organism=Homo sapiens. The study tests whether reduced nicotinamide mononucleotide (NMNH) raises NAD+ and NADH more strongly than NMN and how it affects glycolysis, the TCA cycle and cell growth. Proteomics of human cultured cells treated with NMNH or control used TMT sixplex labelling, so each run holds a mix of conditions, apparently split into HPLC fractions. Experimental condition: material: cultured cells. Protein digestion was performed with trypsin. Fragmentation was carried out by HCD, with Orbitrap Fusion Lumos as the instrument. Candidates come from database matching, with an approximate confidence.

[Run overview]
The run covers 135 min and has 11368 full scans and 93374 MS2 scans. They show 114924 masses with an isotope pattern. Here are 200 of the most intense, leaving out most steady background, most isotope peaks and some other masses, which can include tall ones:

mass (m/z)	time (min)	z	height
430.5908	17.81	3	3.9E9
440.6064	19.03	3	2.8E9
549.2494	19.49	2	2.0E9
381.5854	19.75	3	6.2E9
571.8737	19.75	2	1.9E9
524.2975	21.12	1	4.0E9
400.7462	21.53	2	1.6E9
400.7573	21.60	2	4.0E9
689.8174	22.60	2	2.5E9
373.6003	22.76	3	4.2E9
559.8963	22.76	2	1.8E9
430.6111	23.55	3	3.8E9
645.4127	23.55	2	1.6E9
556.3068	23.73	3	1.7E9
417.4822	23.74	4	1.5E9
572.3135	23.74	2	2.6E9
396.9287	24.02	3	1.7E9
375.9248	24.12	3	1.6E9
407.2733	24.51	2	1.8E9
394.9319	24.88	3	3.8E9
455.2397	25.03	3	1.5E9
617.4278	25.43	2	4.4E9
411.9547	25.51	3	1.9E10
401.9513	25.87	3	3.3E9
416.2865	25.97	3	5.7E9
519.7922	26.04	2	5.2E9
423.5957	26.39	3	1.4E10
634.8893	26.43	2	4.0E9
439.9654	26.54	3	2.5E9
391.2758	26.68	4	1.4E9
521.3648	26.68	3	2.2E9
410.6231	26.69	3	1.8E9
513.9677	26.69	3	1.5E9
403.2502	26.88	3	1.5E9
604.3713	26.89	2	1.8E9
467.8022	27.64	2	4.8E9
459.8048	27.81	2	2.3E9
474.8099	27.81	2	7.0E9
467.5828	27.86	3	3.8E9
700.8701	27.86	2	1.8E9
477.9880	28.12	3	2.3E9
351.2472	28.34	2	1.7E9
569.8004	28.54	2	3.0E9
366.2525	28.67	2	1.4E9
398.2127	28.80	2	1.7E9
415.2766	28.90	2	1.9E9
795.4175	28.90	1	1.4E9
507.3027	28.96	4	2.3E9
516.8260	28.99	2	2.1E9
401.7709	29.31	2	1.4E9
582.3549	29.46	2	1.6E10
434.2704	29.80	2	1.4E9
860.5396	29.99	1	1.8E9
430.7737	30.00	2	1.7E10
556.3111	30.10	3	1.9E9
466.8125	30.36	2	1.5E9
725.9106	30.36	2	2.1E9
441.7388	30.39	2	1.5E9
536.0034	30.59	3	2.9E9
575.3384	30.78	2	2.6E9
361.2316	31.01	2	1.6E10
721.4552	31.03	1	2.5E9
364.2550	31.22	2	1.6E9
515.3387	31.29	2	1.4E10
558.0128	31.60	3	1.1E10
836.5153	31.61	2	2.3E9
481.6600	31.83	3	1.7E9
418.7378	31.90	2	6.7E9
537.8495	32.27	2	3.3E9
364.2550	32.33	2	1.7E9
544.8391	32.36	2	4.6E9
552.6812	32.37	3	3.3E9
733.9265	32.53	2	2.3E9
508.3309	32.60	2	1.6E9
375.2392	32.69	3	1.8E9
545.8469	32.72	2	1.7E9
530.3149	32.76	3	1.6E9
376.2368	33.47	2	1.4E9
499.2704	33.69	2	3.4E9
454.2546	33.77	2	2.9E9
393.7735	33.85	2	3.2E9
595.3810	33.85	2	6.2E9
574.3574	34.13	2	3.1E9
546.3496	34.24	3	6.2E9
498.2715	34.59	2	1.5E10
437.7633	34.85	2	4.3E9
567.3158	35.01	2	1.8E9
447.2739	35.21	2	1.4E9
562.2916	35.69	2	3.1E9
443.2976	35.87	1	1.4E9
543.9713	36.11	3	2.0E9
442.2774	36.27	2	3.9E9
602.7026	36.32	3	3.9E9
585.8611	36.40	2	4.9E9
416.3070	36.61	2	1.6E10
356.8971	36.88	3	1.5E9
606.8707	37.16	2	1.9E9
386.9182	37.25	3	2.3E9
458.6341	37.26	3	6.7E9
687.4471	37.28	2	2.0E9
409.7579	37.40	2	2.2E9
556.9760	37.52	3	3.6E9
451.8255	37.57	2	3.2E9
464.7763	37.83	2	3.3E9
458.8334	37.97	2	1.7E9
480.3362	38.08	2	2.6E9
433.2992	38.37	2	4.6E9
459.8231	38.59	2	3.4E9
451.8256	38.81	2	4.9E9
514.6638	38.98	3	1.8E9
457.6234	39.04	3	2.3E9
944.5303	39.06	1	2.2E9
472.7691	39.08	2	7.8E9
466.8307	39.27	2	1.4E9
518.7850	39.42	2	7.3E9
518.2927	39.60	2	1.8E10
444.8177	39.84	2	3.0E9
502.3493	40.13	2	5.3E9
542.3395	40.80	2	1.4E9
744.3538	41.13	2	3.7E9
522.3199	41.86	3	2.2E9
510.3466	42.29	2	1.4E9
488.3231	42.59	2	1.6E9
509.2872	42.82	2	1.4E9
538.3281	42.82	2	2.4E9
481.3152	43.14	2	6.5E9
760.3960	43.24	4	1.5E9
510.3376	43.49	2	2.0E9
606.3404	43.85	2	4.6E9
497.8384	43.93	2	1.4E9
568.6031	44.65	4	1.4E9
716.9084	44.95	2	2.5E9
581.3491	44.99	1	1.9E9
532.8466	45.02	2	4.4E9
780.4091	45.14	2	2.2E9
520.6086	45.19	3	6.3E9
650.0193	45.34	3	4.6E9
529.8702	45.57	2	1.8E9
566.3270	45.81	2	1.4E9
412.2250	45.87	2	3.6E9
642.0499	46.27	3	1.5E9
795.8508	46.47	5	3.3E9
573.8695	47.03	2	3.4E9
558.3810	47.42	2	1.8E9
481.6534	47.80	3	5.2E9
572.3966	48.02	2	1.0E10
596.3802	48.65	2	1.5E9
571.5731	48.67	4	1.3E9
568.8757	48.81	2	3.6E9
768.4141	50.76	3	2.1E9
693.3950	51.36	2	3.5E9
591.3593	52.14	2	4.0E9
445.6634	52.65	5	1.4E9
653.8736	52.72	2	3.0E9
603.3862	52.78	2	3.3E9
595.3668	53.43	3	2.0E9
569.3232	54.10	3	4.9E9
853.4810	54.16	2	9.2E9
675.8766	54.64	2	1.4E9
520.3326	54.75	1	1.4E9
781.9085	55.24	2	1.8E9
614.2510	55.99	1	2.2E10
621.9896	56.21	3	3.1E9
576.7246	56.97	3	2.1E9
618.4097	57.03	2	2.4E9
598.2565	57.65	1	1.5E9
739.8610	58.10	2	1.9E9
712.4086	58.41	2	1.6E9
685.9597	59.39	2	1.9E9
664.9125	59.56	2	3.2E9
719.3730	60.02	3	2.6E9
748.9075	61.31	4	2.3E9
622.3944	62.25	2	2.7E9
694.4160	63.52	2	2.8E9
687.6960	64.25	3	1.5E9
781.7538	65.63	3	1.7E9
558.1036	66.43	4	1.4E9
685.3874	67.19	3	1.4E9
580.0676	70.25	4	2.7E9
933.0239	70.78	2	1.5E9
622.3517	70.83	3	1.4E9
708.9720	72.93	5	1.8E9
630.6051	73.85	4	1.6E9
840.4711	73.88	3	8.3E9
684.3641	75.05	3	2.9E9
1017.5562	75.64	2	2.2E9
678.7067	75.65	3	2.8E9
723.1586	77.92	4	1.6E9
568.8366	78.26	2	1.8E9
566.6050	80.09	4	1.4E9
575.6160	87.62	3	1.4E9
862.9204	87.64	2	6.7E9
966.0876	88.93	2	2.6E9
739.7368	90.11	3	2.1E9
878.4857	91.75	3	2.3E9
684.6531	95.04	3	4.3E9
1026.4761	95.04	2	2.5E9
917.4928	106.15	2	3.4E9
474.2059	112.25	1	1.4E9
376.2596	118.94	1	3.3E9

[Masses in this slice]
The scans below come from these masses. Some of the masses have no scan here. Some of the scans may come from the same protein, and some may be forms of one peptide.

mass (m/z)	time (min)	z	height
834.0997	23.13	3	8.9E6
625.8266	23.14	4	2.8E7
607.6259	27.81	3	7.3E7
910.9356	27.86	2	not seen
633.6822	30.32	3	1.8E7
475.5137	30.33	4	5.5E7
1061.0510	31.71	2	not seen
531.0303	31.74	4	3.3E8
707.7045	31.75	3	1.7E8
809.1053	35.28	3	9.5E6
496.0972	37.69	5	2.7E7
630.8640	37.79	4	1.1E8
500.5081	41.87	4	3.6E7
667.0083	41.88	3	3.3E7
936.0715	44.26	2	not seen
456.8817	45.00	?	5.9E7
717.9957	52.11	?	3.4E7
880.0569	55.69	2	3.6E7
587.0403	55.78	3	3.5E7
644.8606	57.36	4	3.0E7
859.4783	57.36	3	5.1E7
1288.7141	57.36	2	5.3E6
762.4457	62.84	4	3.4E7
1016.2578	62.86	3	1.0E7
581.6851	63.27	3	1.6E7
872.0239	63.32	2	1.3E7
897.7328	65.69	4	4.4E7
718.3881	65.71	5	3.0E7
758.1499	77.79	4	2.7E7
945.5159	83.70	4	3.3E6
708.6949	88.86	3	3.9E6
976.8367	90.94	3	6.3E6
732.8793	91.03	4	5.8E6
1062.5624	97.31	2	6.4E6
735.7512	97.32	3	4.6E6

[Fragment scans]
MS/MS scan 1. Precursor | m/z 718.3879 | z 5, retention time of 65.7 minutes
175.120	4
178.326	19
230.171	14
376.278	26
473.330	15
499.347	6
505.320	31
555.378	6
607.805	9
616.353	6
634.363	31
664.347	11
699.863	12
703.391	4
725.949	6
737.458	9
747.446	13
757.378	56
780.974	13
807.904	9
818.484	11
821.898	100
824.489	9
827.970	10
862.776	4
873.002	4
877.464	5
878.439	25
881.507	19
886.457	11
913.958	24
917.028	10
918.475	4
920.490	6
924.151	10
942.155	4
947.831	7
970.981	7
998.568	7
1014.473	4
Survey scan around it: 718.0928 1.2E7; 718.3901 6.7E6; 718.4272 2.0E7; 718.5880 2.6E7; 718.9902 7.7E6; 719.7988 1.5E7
Peak labels: 376.278 y1 +K[TMT6plex]; 505.320 y2 +E; 634.363 y3 +E; 747.446 y4 +L; 818.484 y5 +A; 737.458 y10²⁺; 780.974 y11²⁺ +S; 824.489 y12²⁺ +S; 881.507 y13²⁺ +N; 917.028 y14²⁺ +A; 607.805 b8²⁺; 664.347 b9²⁺ +L; 699.863 b10²⁺ +A; 757.378 b11²⁺ +D; 821.898 b12²⁺ +E; 878.439 b13²⁺ +I; 913.958 b14²⁺ +A; 970.981 b15²⁺ +N; 862.776 b20³⁺; 886.457 b21³⁺ +A; 924.151 b22³⁺ +L; 947.831 b23³⁺ +A; 616.353 y3-H2O; 873.002 y13-NH3²⁺; 230.171 cleaved tag
Candidate sequences:
* [TMT6plex]-QAQQERDELADEIANSSGK[TMT6plex]GALALEEK[TMT6plex] - confident, 98%

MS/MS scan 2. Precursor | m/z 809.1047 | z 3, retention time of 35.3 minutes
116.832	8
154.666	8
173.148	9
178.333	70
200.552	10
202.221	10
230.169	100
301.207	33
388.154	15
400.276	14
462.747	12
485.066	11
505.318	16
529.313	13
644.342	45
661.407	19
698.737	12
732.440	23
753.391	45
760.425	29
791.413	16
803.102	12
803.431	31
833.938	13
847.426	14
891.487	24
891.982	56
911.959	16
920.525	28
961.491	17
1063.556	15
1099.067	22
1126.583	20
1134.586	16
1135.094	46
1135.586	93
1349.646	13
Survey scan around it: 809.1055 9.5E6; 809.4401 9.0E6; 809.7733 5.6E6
Peak labels: 505.318 y2 +K[TMT6plex]E; 661.407 y4 +GV; 732.440 y5 +A; 920.525 y7 +ST; 891.487 y14²⁺; 301.207 b1 +[TMT6plex]-A; 400.276 b2 +V; 529.313 b3 +E; 644.342 b4 +D; 753.391 b11²⁺; 847.426 b13²⁺ +ST; 803.102 prec-H2O³⁺; 803.431 prec-NH3³⁺; 230.169 cleaved tag
Candidate sequences:
* [TMT6plex]-AVEDAK[TMT6plex]GSSSDSTAGVK[TMT6plex]E - probable, 90%

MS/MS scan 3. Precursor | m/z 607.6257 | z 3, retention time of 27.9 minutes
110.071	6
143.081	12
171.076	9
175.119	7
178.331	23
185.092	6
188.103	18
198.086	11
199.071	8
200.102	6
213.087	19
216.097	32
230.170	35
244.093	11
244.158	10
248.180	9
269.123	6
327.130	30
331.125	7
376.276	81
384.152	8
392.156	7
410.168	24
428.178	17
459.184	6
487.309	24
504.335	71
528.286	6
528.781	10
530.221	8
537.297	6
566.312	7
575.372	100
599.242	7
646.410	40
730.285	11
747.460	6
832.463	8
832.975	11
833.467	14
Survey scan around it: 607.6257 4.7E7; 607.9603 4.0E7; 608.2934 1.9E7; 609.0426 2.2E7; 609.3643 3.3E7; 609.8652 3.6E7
Peak labels: 376.276 y1 +K[TMT6plex]; 504.335 y2 +Q; 575.372 y3 +A; 646.410 y4 +A; 747.460 y5 +T; 537.297 y8²⁺ +PDN; 216.097 b2 +NT; 331.125 b3 +D; 459.184 b4 +Q; 530.221 b5 +A; 487.309 y2-NH3; 244.158 y2-NH3²⁺; 528.286 y8-H2O²⁺; 528.781 y8-NH3²⁺; 198.086 b2-H2O; 199.071 b2-NH3; 599.242 b6-H2O; 730.285 b7-H2O; 188.103 a2; 143.081 internal AA; 185.092 internal PD-CO; 200.102 internal QA; 213.087 internal PD; 244.093 internal DQ; 327.130 internal PDN; 428.178 internal PDNT; 230.170 cleaved tag
Candidate sequences:
* NTDQASMPDNTAAQK[TMT6plex] - confident, 99%

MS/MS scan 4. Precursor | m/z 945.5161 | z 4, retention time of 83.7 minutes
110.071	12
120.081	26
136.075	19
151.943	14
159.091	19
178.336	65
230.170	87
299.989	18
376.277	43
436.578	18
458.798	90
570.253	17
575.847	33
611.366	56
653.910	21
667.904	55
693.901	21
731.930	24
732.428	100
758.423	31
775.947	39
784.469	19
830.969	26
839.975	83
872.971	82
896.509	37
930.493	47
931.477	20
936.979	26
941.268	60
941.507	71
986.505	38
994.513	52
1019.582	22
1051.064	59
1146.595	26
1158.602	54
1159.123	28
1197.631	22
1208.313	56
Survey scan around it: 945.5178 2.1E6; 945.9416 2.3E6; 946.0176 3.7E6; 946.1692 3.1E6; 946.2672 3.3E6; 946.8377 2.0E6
Peak labels: 376.277 y1 +K[TMT6plex]; 693.901 y9²⁺; 758.423 y10²⁺ +E; 872.971 y12²⁺ +TQ; 930.493 y13²⁺ +D; 994.513 y14²⁺ +Q; 1051.064 y15²⁺ +L; 1158.602 y17²⁺ +SQ; 458.798 b4²⁺; 575.847 b6²⁺ +FS; 611.366 b7²⁺ +A; 667.904 b8²⁺ +L; 732.428 b9²⁺ +E; 775.947 b10²⁺ +S; 839.975 b11²⁺ +Q; 896.509 b12²⁺ +L; 830.969 b11-H2O²⁺; 941.268 prec-NH3⁴⁺; 120.081 immonium F; 230.170 cleaved tag
Candidate sequences:
* [TMT6plex]-LTK[TMT6plex]DFSALESQLQDTQELLQEENRQK[TMT6plex] - confident, 99%

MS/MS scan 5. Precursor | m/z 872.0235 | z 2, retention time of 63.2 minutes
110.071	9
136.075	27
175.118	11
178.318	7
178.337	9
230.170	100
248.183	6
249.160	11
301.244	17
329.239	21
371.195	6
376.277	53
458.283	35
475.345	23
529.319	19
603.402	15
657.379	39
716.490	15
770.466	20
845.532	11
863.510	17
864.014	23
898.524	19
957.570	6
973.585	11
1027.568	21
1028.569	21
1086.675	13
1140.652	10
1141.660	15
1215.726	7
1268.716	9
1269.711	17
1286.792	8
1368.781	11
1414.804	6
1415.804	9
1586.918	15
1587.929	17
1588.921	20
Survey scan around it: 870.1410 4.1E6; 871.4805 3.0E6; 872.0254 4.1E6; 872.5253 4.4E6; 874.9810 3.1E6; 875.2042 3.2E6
Peak labels: 376.277 y1 +K[TMT6plex]; 475.345 y2 +V; 603.402 y3 +Q; 716.490 y4 +L; 845.532 y5 +E; 973.585 y6 +Q; 1086.675 y7 +L; 1414.804 y10 +EAQ; 329.239 b1 +[TMT6plex]-V; 458.283 b2 +E; 529.319 b3 +A; 657.379 b4 +Q; 770.466 b5 +L; 898.524 b6 +Q; 1027.568 b7 +E; 1140.652 b8 +L; 1268.716 b9 +Q; 301.244 a1; 863.510 prec-NH3²⁺; 371.195 internal LQE; 230.170 cleaved tag; 864.014 prec-NH3²⁺+i; 1028.569 b7+i; 1415.804 y10+i
Candidate sequences:
* [TMT6plex]-VEAQLQELQVK[TMT6plex] - confident, 99%

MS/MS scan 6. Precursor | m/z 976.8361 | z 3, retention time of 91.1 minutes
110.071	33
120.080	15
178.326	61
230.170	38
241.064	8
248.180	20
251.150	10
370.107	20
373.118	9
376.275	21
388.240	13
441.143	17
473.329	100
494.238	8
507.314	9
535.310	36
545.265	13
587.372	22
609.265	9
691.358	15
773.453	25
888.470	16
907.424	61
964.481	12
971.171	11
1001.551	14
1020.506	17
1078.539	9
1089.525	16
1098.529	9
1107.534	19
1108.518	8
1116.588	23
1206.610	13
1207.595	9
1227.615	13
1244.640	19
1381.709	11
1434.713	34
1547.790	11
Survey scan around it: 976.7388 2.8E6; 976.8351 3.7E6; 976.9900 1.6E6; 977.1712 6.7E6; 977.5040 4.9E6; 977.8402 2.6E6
Peak labels: 376.275 y1 +K[TMT6plex]; 473.329 y2 +P; 587.372 y3 +N; 773.453 y4 +W; 888.470 y5 +D; 1001.551 y6 +L; 1116.588 y7 +D; 1244.640 y8 +Q; 1381.709 y9 +H; 691.358 y9²⁺; 388.240 b2 +[TMT6plex]-GT; 535.310 b3 +F; 907.424 b6 +PC[Carbamidomethyl]D; 1020.506 b7 +I; 1107.534 b8 +S; 1206.610 b9 +V; 1434.713 b11 +LD; 1547.790 b12 +I; 964.481 b15²⁺ +HQD; 1078.539 b17²⁺ +LD; 1227.615 y8-NH3; 1089.525 b8-H2O; 507.314 a3; 971.171 prec-NH3³⁺; 251.150 internal IH; 373.118 internal PC[Carbamidomethyl]D; 494.238 internal DIHQ; 110.071 immonium H; 120.080 immonium F; 230.170 cleaved tag
Candidate sequences:
* [TMT6plex]-GTFPC[Carbamidomethyl]DISVLDIHQDLDWNPK[TMT6plex] - confident, 99%

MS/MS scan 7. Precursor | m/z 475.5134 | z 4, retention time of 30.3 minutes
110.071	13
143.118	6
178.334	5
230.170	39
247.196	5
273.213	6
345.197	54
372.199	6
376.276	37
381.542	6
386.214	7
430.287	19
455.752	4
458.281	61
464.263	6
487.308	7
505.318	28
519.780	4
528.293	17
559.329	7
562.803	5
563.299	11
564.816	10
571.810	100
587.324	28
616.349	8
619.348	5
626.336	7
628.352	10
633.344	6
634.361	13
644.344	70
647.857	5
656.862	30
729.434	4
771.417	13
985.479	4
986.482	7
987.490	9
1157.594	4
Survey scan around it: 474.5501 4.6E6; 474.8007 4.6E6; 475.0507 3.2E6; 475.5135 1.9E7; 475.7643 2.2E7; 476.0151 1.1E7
Peak labels: 376.276 y1 +K[TMT6plex]; 505.318 y2 +E; 634.361 y3 +E; 771.417 y4 +H; 386.214 y4²⁺; 464.263 y5²⁺ +R; 528.293 y6²⁺ +Q; 571.810 y7²⁺ +S; 381.542 y7³⁺; 628.352 y8²⁺ +L; 656.862 y9²⁺ +G; 345.197 b1 +[TMT6plex]-D; 458.281 b2 +L; 587.324 b3 +E; 644.344 b4 +G; 564.816 b8²⁺; 633.344 b9²⁺ +H; 487.308 y2-H2O; 616.349 y3-H2O; 455.752 y5-NH3²⁺; 519.780 y6-NH3²⁺; 562.803 y7-H2O²⁺; 563.299 y7-NH3²⁺; 619.348 y8-H2O²⁺; 647.857 y9-H2O²⁺; 626.336 b4-H2O; 430.287 a2; 559.329 a3; 372.199 internal SQR; 110.071 immonium H; 230.170 cleaved tag
Candidate sequences:
* [TMT6plex]-DLEGLSQRHEEK[TMT6plex] - confident, 99%

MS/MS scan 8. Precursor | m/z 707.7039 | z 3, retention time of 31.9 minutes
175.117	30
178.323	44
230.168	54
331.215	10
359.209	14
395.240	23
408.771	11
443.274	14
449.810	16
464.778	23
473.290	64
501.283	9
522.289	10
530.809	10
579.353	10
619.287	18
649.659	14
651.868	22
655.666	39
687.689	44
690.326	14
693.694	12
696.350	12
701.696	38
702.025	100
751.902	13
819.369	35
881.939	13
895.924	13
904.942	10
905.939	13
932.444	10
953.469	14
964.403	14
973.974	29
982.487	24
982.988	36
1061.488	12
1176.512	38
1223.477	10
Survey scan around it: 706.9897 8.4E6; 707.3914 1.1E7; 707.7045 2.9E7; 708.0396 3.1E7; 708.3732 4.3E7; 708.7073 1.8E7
Peak labels: 175.117 y1 +R; 408.771 y4²⁺ +RK[TMT6plex]Q; 473.290 y5²⁺ +E; 530.809 y6²⁺ +D; 651.868 y8²⁺ +LE; 751.902 y10²⁺ +AE; 881.939 y12²⁺ +ME; 359.209 b1 +[TMT6plex]-E; 619.287 b3 +ME; 690.326 b4 +A; 819.369 b5 +E; 932.444 b6 +L; 1061.488 b7 +E; 1176.512 b8 +D; 973.974 b12²⁺; 464.778 y5-NH3²⁺; 522.289 y6-NH3²⁺; 331.215 a1; 701.696 prec-H2O³⁺; 702.025 prec-NH3³⁺; 230.168 cleaved tag
Candidate sequences:
* [TMT6plex]-EMEAELEDERK[TMT6plex]QR - confident, 99%

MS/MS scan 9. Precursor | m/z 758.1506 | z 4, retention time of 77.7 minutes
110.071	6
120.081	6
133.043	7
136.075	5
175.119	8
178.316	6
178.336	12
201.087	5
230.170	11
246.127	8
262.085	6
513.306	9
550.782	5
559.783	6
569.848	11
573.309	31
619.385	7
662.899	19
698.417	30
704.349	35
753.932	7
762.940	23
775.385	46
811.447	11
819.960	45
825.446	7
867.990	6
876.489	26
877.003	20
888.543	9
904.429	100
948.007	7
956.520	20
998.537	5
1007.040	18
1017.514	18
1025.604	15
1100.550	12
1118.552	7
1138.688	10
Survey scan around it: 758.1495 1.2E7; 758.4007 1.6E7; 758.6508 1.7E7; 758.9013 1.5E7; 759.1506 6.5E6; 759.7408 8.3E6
Peak labels: 175.119 y1 +R; 888.543 y5; 1025.604 y6 +H; 513.306 y6²⁺; 1138.688 y7 +L; 569.848 y7²⁺; 619.385 y8²⁺ +V; 662.899 y9²⁺ +S; 698.417 y10²⁺ +A; 762.940 y11²⁺ +E; 819.960 y12²⁺ +N; 956.520 y14²⁺ +C[Carbamidomethyl]L; 1007.040 y15²⁺ +T; 573.309 b3 +[TMT6plex]-VED; 704.349 b4 +M; 775.385 b5 +A; 904.429 b6 +E; 1017.514 b7 +L; 1118.552 b8 +T; 753.932 y11-H2O²⁺; 811.447 y12-NH3²⁺; 867.990 y13-NH3²⁺; 948.007 y14-NH3²⁺; 998.537 y15-NH3²⁺; 1100.550 b8-H2O; 201.087 internal AE; 262.085 internal TC[Carbamidomethyl]; 110.071 immonium H; 133.043 immonium C(cam); 230.170 cleaved tag
Candidate sequences:
* [TMT6plex]-VEDMAELTC[Carbamidomethyl]LNEASVLHNLK[TMT6plex]ER - confident, 99%

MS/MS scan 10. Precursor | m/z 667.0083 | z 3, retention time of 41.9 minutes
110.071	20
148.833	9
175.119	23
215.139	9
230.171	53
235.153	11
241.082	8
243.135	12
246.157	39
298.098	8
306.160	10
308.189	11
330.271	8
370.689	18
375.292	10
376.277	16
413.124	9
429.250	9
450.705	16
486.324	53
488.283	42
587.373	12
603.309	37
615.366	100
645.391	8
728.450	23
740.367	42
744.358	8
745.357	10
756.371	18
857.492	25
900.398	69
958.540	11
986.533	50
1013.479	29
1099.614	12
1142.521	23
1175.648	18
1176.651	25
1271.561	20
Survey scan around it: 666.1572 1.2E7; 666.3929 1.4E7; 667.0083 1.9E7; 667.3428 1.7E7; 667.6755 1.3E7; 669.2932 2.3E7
Peak labels: 175.119 y1 +R; 246.157 y2 +A; 488.283 y4 +LE; 603.309 y5 +D; 740.367 y6 +H; 370.689 y6²⁺; 900.398 y7 +C[Carbamidomethyl]; 450.705 y7²⁺; 1013.479 y8 +I; 1142.521 y9 +E; 1271.561 y10 +E; 486.324 b2 +K[TMT6plex]Q; 615.366 b3 +E; 308.189 b3²⁺; 728.450 b4 +L; 857.492 b5 +E; 429.250 b5²⁺; 986.533 b6 +E; 1099.614 b7 +I; 756.371 b10²⁺ +C[Carbamidomethyl]HD; 235.153 b2-NH3²⁺; 330.271 a1; 587.373 a3; 958.540 a6; 215.139 internal EL-CO; 243.135 internal EL; 298.098 internal C[Carbamidomethyl]H; 413.124 internal C[Carbamidomethyl]HD; 110.071 immonium H; 230.171 cleaved tag
Candidate sequences:
* K[TMT6plex]QELEEIC[Carbamidomethyl]HDLEAR - confident, 98%

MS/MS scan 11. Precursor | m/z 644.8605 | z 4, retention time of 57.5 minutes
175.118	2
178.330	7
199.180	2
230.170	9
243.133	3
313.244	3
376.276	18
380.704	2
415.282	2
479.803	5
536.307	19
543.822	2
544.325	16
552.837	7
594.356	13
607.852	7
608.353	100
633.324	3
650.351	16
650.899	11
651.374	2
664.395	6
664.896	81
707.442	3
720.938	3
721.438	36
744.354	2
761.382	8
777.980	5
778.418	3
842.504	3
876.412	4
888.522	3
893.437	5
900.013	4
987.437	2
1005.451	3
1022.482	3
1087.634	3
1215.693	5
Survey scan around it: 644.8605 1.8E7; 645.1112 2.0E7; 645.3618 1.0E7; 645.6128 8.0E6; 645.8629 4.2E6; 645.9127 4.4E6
Peak labels: 376.276 y1 +K[TMT6plex]; 536.307 y2 +C[Carbamidomethyl]; 650.351 y3 +N; 893.437 y5 +DQ; 1022.482 y6 +E; 415.282 b3²⁺ +[TMT6plex]-K[TMT6plex]LE; 479.803 b4²⁺ +E; 1087.634 b5 +E; 544.325 b5²⁺; 1215.693 b6 +Q; 608.353 b6²⁺; 664.896 b7²⁺ +I; 721.438 b8²⁺ +I; 777.980 b9²⁺ +L; 842.504 b10²⁺ +E; 900.013 b11²⁺ +D; 633.324 y3-NH3; 761.382 y4-NH3; 876.412 y5-NH3; 1005.451 y6-NH3; 243.133 internal LE; 230.170 cleaved tag
Candidate sequences:
* [TMT6plex]-K[TMT6plex]LEEEQIILEDQNC[Carbamidomethyl]K[TMT6plex] - confident, 99%

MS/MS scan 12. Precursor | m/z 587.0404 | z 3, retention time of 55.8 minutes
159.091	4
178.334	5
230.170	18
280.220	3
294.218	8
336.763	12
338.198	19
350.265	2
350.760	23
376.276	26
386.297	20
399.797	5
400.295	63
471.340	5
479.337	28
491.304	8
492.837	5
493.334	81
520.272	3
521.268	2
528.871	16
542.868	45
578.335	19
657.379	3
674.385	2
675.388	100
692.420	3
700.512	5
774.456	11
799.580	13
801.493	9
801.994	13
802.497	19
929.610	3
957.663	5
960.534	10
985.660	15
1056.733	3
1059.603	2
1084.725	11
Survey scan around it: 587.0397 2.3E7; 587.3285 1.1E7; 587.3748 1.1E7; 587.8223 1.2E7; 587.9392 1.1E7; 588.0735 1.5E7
Peak labels: 376.276 y1 +K[TMT6plex]; 491.304 y2 +D; 578.335 y3 +S; 675.388 y4 +P; 338.198 y4²⁺; 774.456 y5 +V; 960.534 y6 +W; 1059.603 y7 +V; 294.218 b1²⁺ +[TMT6plex]-K[TMT6plex]; 700.512 b2 +L; 350.760 b2²⁺; 799.580 b3 +V; 400.295 b3²⁺; 985.660 b4 +W; 493.334 b4²⁺; 1084.725 b5 +V; 542.868 b5²⁺; 692.420 b8²⁺ +PSD; 657.379 y4-H2O; 957.663 a4; 1056.733 a5; 159.091 immonium W; 230.170 cleaved tag
Candidate sequences:
* [TMT6plex]-K[TMT6plex]LVWVPSDK[TMT6plex] - confident, 99%

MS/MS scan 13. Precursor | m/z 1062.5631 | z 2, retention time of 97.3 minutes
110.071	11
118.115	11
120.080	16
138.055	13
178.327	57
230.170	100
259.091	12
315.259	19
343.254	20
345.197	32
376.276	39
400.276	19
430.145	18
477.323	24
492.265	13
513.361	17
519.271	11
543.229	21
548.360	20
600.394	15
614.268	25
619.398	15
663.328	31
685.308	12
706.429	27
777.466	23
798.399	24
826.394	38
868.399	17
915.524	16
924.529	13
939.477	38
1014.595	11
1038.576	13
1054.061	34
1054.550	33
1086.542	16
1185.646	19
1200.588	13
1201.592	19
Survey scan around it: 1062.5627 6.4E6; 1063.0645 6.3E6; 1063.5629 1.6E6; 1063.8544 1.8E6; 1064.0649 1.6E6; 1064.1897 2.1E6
Peak labels: 376.276 y1 +K[TMT6plex]; 477.323 y2 +T; 548.360 y3 +A; 619.398 y4 +A; 706.429 y5 +S; 777.466 y6 +A; 924.529 y7 +F; 1038.576 y8 +N; 1185.646 y9 +F; 345.197 b1 +[TMT6plex]-D; 492.265 b2 +F; 663.328 b4 +GN; 826.394 b5 +Y; 939.477 b6 +L; 1086.542 b7 +F; 1200.588 b8 +N; 798.399 a5; 120.080 immonium F; 230.170 cleaved tag; 1201.592 b8+i
Candidate sequences:
* [TMT6plex]-DFGNYLFNFASAATK[TMT6plex] - confident, 99%
Probable second peptide in the scan: [TMT6plex]-IGLSVSEVIEGYEIAC[Carbamidomethyl]R, charge 2, m/z 1062.56; its peaks: 400.276 b2; 513.361 b3; 519.271 y4; 600.394 b4; 868.399 y7

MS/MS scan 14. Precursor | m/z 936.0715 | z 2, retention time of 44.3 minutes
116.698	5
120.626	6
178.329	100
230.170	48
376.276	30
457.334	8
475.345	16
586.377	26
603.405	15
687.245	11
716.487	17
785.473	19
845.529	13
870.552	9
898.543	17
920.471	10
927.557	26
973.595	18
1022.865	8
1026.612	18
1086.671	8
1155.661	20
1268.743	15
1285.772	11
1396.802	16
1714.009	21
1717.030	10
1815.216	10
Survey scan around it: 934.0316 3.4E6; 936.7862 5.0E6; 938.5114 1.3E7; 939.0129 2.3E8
Relative to scan 5, the neutral mass is about 128.10 Da heavier. The peaks in common include scan 5's y1, y2, y3, y4, y5, y6 and y7. Shifted by that mass: scan 5's b1 to 457.334 (b2 here), b2 to 586.377 (b3 here), b4 to 785.473 (b5 here), b6 to 1026.612 (b7 here), b7 to 1155.661 (b8 here).
Peak labels: 376.276 y1 +K[TMT6plex]; 475.345 y2 +V; 603.405 y3 +Q; 716.487 y4 +L; 845.529 y5 +E; 973.595 y6 +Q; 1086.671 y7 +L; 1285.772 y9 +AQ; 457.334 b2 +K[TMT6plex]V; 586.377 b3 +E; 785.473 b5 +AQ; 1026.612 b7 +LQ; 1155.661 b8 +E; 1268.743 b9 +L; 1396.802 b10 +Q; 927.557 prec-NH3²⁺; 230.170 cleaved tag
Candidate sequences:
* K[TMT6plex]VEAQLQELQVK[TMT6plex] - probable, 95%
* [TMT6plex]-KVEAQLQELQVK[TMT6plex] - unlikely, 5%

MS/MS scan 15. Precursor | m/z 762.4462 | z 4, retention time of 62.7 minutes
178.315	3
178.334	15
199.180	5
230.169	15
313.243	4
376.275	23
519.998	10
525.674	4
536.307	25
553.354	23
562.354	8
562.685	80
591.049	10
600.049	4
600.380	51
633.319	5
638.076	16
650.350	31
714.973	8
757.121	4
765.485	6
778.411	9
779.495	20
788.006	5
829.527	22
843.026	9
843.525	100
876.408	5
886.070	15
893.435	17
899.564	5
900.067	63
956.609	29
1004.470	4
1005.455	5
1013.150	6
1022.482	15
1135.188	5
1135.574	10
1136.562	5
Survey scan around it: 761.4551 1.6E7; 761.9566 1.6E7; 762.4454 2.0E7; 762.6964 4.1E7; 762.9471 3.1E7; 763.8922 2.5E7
Relative to scan 11, this peptide measures about 470.34 Da heavier. The peaks in common include that scan's y1, y2, y3, y5 and y6. Moved by the same mass, divided by the ion's charge: scan 11's b4²⁺ to 714.973 (b6²⁺ here), b5²⁺ to 779.495 (b7²⁺ here), b6²⁺ to 843.525 (b8²⁺ here), b7²⁺ to 900.067 (b9²⁺ here), b8²⁺ to 956.609 (b10²⁺ here).
Peak labels: 376.275 y1 +K[TMT6plex]; 536.307 y2 +C[Carbamidomethyl]; 650.350 y3 +N; 778.411 y4 +Q; 893.435 y5 +D; 1022.482 y6 +E; 714.973 b6²⁺; 779.495 b7²⁺ +E; 519.998 b7³⁺; 843.525 b8²⁺ +Q; 562.685 b8³⁺; 900.067 b9²⁺ +I; 600.380 b9³⁺; 956.609 b10²⁺ +I; 638.076 b10³⁺; 1013.150 b11²⁺ +L; 1135.188 b13²⁺ +ED; 757.121 b13³⁺; 633.319 y3-NH3; 876.408 y5-NH3; 1004.470 y6-H2O; 1005.455 y6-NH3; 230.169 cleaved tag
Candidate sequences:
* [TMT6plex]-LK[TMT6plex]K[TMT6plex]LEEEQIILEDQNC[Carbamidomethyl]K[TMT6plex] - confident, 99%

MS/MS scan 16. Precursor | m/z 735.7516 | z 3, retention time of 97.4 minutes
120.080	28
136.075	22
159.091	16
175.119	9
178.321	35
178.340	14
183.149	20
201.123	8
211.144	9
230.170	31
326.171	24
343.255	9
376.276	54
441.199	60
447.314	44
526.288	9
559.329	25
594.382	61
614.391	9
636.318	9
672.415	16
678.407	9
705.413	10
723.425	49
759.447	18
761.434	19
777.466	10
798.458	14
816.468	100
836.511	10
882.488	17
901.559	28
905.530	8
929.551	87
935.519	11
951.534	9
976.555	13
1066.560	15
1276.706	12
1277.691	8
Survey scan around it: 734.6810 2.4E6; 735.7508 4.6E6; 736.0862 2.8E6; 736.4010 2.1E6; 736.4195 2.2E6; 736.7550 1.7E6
Peak labels: 376.276 y1 +K[TMT6plex]; 447.314 y2 +A; 594.382 y3 +F; 723.425 y4 +E; 836.511 y5 +I; 951.534 y6 +D; 1066.560 y7 +D; 1276.706 y9 +PL; 343.255 b1 +[TMT6plex]-L; 559.329 b3 +SE; 672.415 b4 +I; 759.447 b5 +S; 816.468 b6 +G; 929.551 b7 +I; 705.413 y4-H2O; 798.458 b6-H2O; 901.559 a7; 183.149 internal IP-CO; 201.123 internal IS; 211.144 internal IP; 326.171 internal PLD; 441.199 internal PLDD; 120.080 immonium F; 230.170 cleaved tag
Candidate sequences:
* [TMT6plex]-LSEISGIPLDDIEFAK[TMT6plex] - confident, 99%

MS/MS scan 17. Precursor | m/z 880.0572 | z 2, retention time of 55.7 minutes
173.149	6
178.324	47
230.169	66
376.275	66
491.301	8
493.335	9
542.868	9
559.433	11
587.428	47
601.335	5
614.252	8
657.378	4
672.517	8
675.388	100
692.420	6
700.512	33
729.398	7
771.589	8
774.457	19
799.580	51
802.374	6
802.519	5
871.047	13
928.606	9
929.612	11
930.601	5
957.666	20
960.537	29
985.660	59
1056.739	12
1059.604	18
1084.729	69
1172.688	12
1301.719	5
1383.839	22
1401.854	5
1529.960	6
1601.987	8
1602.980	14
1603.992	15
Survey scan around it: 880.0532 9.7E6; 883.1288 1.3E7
The same neutral mass as scan 12, at another charge and at about the same time. The peaks in common include scan 12's b5²⁺, b8²⁺, y1, y2, y4, y5, y6 and y7.
Peak labels: 376.275 y1 +K[TMT6plex]; 491.301 y2 +D; 675.388 y4 +PS; 774.457 y5 +V; 960.537 y6 +W; 1059.604 y7 +V; 1172.688 y8 +L; 587.428 b1 +[TMT6plex]-K[TMT6plex]; 700.512 b2 +L; 799.580 b3 +V; 985.660 b4 +W; 493.335 b4²⁺; 1084.729 b5 +V; 542.868 b5²⁺; 1383.839 b8 +PSD; 692.420 b8²⁺; 657.378 y4-H2O; 559.433 a1; 672.517 a2; 771.589 a3; 957.666 a4; 1056.739 a5; 871.047 prec-H2O²⁺; 230.169 cleaved tag
Candidate sequences:
* [TMT6plex]-K[TMT6plex]LVWVPSDK[TMT6plex] - confident, 99%

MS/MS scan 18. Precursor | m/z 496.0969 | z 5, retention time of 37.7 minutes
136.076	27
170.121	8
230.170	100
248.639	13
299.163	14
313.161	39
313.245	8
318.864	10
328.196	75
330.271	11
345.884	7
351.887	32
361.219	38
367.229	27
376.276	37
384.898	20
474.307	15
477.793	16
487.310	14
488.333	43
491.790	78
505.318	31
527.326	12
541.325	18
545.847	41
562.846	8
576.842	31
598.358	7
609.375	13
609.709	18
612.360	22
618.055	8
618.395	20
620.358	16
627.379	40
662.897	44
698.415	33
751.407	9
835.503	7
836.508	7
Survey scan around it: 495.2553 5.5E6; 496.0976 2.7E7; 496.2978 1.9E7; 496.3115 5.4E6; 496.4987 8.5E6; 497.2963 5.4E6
Peak labels: 376.276 y1 +K[TMT6plex]; 505.318 y2 +E; 488.333 y4²⁺ +K[TMT6plex]L; 545.847 y5²⁺ +D; 627.379 y6²⁺ +Y; 662.897 y7²⁺ +A; 698.415 y8²⁺ +A; 618.055 y10³⁺ +K[TMT6plex]V; 367.229 b1 +[TMT6plex]-H; 248.639 b2²⁺ +E; 313.161 b3²⁺ +E; 491.790 b4²⁺ +K[TMT6plex]; 328.196 b4³⁺; 541.325 b5²⁺ +V; 361.219 b5³⁺; 576.842 b6²⁺ +A; 384.898 b6³⁺; 612.360 b7²⁺ +A; 751.407 b9²⁺ +YD; 620.358 b10³⁺ +K[TMT6plex]; 487.310 y2-H2O; 136.076 immonium Y; 230.170 cleaved tag
Candidate sequences:
* [TMT6plex]-HEEK[TMT6plex]VAAYDK[TMT6plex]LEK[TMT6plex] - confident, 99%

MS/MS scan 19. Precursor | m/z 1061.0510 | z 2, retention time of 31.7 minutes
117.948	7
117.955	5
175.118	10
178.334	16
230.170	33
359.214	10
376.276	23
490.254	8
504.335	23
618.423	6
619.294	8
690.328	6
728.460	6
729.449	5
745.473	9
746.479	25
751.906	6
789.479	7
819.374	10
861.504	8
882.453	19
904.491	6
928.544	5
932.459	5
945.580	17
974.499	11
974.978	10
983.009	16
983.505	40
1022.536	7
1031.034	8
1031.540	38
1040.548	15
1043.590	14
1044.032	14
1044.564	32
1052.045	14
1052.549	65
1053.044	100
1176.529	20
The same neutral mass as scan 8, in a different charge state and at about the same time. The peaks in common include scan 8's b1, b3, b4, b5, b6, b8, y1 and y10²⁺.
Peak labels: 175.118 y1 +R; 945.580 y5; 751.906 y10²⁺; 359.214 b1 +[TMT6plex]-E; 490.254 b2 +M; 619.294 b3 +E; 690.328 b4 +A; 819.374 b5 +E; 932.459 b6 +L; 1176.529 b8 +ED; 928.544 y5-NH3; 1043.590 y6-NH3; 1052.045 prec-H2O²⁺; 1052.549 prec-NH3²⁺; 230.170 cleaved tag; 1053.044 prec-NH3²⁺+i
Candidate sequences:
* [TMT6plex]-EMEAELEDERK[TMT6plex]QR - confident, 99%

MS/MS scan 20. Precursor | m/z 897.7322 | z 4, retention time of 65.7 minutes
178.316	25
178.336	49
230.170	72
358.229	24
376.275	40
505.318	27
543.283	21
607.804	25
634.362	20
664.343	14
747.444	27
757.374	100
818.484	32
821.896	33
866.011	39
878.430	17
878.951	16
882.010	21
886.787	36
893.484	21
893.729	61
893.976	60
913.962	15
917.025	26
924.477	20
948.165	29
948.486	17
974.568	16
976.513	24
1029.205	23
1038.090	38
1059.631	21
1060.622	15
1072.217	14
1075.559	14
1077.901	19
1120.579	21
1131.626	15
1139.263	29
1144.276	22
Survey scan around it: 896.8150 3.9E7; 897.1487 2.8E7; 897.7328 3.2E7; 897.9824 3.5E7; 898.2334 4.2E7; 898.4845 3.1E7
The same neutral mass as scan 1, at another charge and at about the same time. Recurring here: scan 1's b13²⁺, b14²⁺, y1, y2, y3, y4, y5 and y14²⁺.
Peak labels: 376.275 y1 +K[TMT6plex]; 505.318 y2 +E; 634.362 y3 +E; 747.444 y4 +L; 818.484 y5 +A; 1059.631 y8 +GAL; 917.025 y14²⁺; 1038.090 y16²⁺ +EI; 358.229 b1 +[TMT6plex]-Q; 543.283 b7²⁺; 607.804 b8²⁺ +E; 664.343 b9²⁺ +L; 757.374 b11²⁺ +AD; 821.896 b12²⁺ +E; 878.430 b13²⁺ +I; 913.962 b14²⁺ +A; 893.484 prec-NH3⁴⁺; 230.170 cleaved tag; 893.729 prec-NH3⁴⁺+i; 893.976 prec-NH3⁴⁺+2i
Candidate sequences:
* [TMT6plex]-QAQQERDELADEIANSSGK[TMT6plex]GALALEEK[TMT6plex] - confident, 99%

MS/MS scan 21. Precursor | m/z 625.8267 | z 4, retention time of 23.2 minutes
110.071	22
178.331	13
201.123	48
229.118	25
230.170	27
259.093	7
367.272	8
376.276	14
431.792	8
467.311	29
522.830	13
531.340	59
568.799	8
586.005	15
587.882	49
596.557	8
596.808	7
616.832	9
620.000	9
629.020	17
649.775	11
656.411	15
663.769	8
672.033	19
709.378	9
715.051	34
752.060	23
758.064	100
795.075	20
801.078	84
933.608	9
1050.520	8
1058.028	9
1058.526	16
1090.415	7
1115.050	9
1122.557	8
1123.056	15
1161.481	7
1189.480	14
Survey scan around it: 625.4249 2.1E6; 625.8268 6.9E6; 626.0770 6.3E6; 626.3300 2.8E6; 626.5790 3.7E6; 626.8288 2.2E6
Peak labels: 376.276 y1 +K[TMT6plex]; 367.272 y2²⁺ +K[TMT6plex]; 431.792 y3²⁺ +E; 933.608 y4 +A; 467.311 y4²⁺; 531.340 y5²⁺ +Q; 587.882 y6²⁺ +L; 656.411 y7²⁺ +H; 586.005 y10³⁺ +RC[Carbamidomethyl]Q; 629.020 y11³⁺ +E; 672.033 y12³⁺ +E; 715.051 y13³⁺ +E; 758.064 y14³⁺ +E; 568.799 y14⁴⁺; 801.078 y15³⁺ +E; 229.118 b2 +VE; 1189.480 b9; 663.769 b10²⁺ +H; 522.830 y5-NH3²⁺; 201.123 a2; 1161.481 a9; 259.093 internal EE; 110.071 immonium H; 230.170 cleaved tag
Candidate sequences:
* VEEEEERC[Carbamidomethyl]QHLQAEK[TMT6plex]K[TMT6plex] - confident, 99%

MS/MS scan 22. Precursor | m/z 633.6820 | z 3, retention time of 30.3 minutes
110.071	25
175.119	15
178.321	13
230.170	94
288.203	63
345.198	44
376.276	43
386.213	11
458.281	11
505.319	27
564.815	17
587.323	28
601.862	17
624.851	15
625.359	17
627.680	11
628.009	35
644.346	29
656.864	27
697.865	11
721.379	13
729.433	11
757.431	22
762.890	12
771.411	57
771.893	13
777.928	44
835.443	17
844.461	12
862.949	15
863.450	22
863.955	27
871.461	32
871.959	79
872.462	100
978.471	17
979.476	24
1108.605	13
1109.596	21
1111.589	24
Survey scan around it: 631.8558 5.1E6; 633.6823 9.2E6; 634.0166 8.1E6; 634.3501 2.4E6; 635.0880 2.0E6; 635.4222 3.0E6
The same neutral mass as scan 7, in a different charge state and at about the same time. Recurring here: that scan's b2, b3, b4, b8²⁺, y1, y2, y4²⁺ and y9²⁺.
Peak labels: 376.276 y1 +K[TMT6plex]; 505.319 y2 +E; 386.213 y4²⁺ +HE; 656.864 y9²⁺; 721.379 y10²⁺ +E; 777.928 y11²⁺ +L; 345.198 b1 +[TMT6plex]-D; 458.281 b2 +L; 587.323 b3 +E; 644.346 b4 +G; 757.431 b5 +L; 844.461 b6 +S; 564.815 b8²⁺ +QR; 697.865 b10²⁺ +HE; 1111.589 b8-NH3; 729.433 a5; 627.680 prec-H2O³⁺; 628.009 prec-NH3³⁺; 110.071 immonium H; 230.170 cleaved tag
Candidate sequences:
* [TMT6plex]-DLEGLSQRHEEK[TMT6plex] - confident, 99%

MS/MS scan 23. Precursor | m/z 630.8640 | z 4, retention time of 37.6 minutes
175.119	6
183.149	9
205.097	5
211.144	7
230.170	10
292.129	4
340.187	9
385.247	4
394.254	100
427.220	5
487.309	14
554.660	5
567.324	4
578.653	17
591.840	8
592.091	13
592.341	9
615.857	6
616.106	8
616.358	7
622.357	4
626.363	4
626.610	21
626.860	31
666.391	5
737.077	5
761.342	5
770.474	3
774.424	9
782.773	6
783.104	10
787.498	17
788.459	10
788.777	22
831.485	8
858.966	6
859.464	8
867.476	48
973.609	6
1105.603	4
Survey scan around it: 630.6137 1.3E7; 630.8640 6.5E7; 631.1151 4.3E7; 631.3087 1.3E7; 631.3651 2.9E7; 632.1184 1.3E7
Peak labels: none
Candidate sequences: no confident match

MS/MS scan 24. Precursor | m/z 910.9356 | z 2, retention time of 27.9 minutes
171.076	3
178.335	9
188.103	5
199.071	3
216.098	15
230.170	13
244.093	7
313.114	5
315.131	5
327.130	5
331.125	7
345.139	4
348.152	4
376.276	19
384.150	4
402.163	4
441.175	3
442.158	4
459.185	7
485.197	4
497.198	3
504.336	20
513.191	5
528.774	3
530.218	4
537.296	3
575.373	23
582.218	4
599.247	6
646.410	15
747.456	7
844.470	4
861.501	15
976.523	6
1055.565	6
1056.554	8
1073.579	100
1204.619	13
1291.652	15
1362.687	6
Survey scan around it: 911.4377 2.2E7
Same neutral mass as scan 3, in a different charge state and at about the same time. Shared peaks include that scan's b4, b5, y1, y2, y3, y4, y5 and y8²⁺.
Peak labels: 376.276 y1 +K[TMT6plex]; 504.336 y2 +Q; 575.373 y3 +A; 646.410 y4 +A; 747.456 y5 +T; 861.501 y6 +N; 976.523 y7 +D; 1073.579 y8 +P; 537.296 y8²⁺; 1204.619 y9 +M; 1291.652 y10 +S; 1362.687 y11 +A; 216.098 b2 +NT; 331.125 b3 +D; 459.185 b4 +Q; 530.218 b5 +A; 844.470 y6-NH3; 1055.565 y8-H2O; 1056.554 y8-NH3; 528.774 y8-NH3²⁺; 199.071 b2-NH3; 313.114 b3-H2O; 441.175 b4-H2O; 442.158 b4-NH3; 513.191 b5-NH3; 599.247 b6-H2O; 188.103 a2; 244.093 internal DQ; 315.131 internal DQA; 327.130 internal PDN; 345.139 internal TDQ; 402.163 internal DQAS; 230.170 cleaved tag
Candidate sequences:
* NTDQASMPDNTAAQK[TMT6plex] - confident, 99%

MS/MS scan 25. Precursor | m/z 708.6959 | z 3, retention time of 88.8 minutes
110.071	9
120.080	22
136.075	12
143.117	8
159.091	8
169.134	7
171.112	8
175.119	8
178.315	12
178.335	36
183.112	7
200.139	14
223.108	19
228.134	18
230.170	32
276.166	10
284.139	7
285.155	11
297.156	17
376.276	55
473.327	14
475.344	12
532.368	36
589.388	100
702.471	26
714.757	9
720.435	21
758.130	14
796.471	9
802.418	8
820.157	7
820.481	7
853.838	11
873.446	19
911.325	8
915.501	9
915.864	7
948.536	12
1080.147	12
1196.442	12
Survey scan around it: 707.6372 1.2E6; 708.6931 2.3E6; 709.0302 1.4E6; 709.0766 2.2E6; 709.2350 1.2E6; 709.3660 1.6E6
Peak labels: 376.276 y1 +K[TMT6plex]; 475.344 y2 +V; 532.368 y3 +G; 589.388 y4 +G; 702.471 y5 +L; 911.325 b8; 1196.442 b11 +PMG; 223.108 a2; 143.117 internal GL-CO; 171.112 internal GL; 228.134 internal LGG; 136.075 immonium Y; 230.170 cleaved tag
Candidate sequences:
* SYEGEEDTPMGLLLGGVK[TMT6plex] - probable, 90%

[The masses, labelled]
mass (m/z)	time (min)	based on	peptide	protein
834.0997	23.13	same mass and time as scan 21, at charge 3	VEEEEERC[Carbamidomethyl]QHLQAEK[TMT6plex]K[TMT6plex]	MYH9
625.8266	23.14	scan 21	VEEEEERC[Carbamidomethyl]QHLQAEK[TMT6plex]K[TMT6plex]	MYH9
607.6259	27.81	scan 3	NTDQASMPDNTAAQK[TMT6plex]	MYH9 (or a close relative)
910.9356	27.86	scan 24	NTDQASMPDNTAAQK[TMT6plex]	MYH9 (or a close relative)
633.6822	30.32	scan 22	[TMT6plex]-DLEGLSQRHEEK[TMT6plex]	MYH9
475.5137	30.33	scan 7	[TMT6plex]-DLEGLSQRHEEK[TMT6plex]	MYH9
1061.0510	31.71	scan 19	[TMT6plex]-EMEAELEDERK[TMT6plex]QR	MYH9
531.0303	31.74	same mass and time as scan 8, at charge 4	[TMT6plex]-EMEAELEDERK[TMT6plex]QR	MYH9
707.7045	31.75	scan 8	[TMT6plex]-EMEAELEDERK[TMT6plex]QR	MYH9
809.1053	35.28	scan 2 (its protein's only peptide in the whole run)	[TMT6plex]-AVEDAK[TMT6plex]GSSSDSTAGVK[TMT6plex]E	SETD3 (rests on one peptide)
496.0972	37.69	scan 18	[TMT6plex]-HEEK[TMT6plex]VAAYDK[TMT6plex]LEK[TMT6plex]	MYH9
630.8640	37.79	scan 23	unassigned	-
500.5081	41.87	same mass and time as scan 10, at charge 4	K[TMT6plex]QELEEIC[Carbamidomethyl]HDLEAR	MYH9
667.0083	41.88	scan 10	K[TMT6plex]QELEEIC[Carbamidomethyl]HDLEAR	MYH9
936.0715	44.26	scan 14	K[TMT6plex]VEAQLQELQVK[TMT6plex] (site uncertain)	MYH9
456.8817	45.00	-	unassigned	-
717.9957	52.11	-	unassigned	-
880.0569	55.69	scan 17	[TMT6plex]-K[TMT6plex]LVWVPSDK[TMT6plex]	MYH9
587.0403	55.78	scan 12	[TMT6plex]-K[TMT6plex]LVWVPSDK[TMT6plex]	MYH9
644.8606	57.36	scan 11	[TMT6plex]-K[TMT6plex]LEEEQIILEDQNC[Carbamidomethyl]K[TMT6plex]	MYH9
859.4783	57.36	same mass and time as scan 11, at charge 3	[TMT6plex]-K[TMT6plex]LEEEQIILEDQNC[Carbamidomethyl]K[TMT6plex]	MYH9
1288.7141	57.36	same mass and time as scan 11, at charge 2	[TMT6plex]-K[TMT6plex]LEEEQIILEDQNC[Carbamidomethyl]K[TMT6plex]	MYH9
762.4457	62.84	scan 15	[TMT6plex]-LK[TMT6plex]K[TMT6plex]LEEEQIILEDQNC[Carbamidomethyl]K[TMT6plex]	MYH9
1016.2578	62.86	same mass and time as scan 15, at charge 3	[TMT6plex]-LK[TMT6plex]K[TMT6plex]LEEEQIILEDQNC[Carbamidomethyl]K[TMT6plex]	MYH9
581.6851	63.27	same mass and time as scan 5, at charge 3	[TMT6plex]-VEAQLQELQVK[TMT6plex]	MYH9
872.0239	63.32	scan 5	[TMT6plex]-VEAQLQELQVK[TMT6plex]	MYH9
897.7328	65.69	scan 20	[TMT6plex]-QAQQERDELADEIANSSGK[TMT6plex]GALALEEK[TMT6plex]	MYH9
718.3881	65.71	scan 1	[TMT6plex]-QAQQERDELADEIANSSGK[TMT6plex]GALALEEK[TMT6plex]	MYH9
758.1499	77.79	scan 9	[TMT6plex]-VEDMAELTC[Carbamidomethyl]LNEASVLHNLK[TMT6plex]ER	MYH9
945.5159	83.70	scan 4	[TMT6plex]-LTK[TMT6plex]DFSALESQLQDTQELLQEENRQK[TMT6plex]	MYH9
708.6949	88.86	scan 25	SYEGEEDTPMGLLLGGVK[TMT6plex]	USP47
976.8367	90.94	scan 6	[TMT6plex]-GTFPC[Carbamidomethyl]DISVLDIHQDLDWNPK[TMT6plex]	USP47
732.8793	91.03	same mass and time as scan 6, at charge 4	[TMT6plex]-GTFPC[Carbamidomethyl]DISVLDIHQDLDWNPK[TMT6plex]	USP47
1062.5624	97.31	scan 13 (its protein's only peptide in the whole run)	[TMT6plex]-DFGNYLFNFASAATK[TMT6plex]	SYAP1 (rests on one peptide)
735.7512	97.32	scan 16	[TMT6plex]-LSEISGIPLDDIEFAK[TMT6plex]	USP47

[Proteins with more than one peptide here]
- Scans 1, 3, 4, 5, 7, 8, 9, 10, 11, 12, 14, 15, 17, 18, 19, 20, 21, 22 and 24: 14 peptides of Myosin-9 (MYH9, P35579). These scans cover residues 30-38, 83-104, 359-373, 910-939, 973-989, 1249-1260, 1299-1324, 1393-1413, 1593-1605 and 1698-1724 of its 1960 residues. 1 of the peptides could also come from a close relative.
- Scans 6, 16 and 25: 3 peptides of Ubiquitin carboxyl-terminal hydrolase 47 (USP47, Q96K76). These scans cover residues 671-688, 1259-1274 and 1277-1297 of its 1375 residues.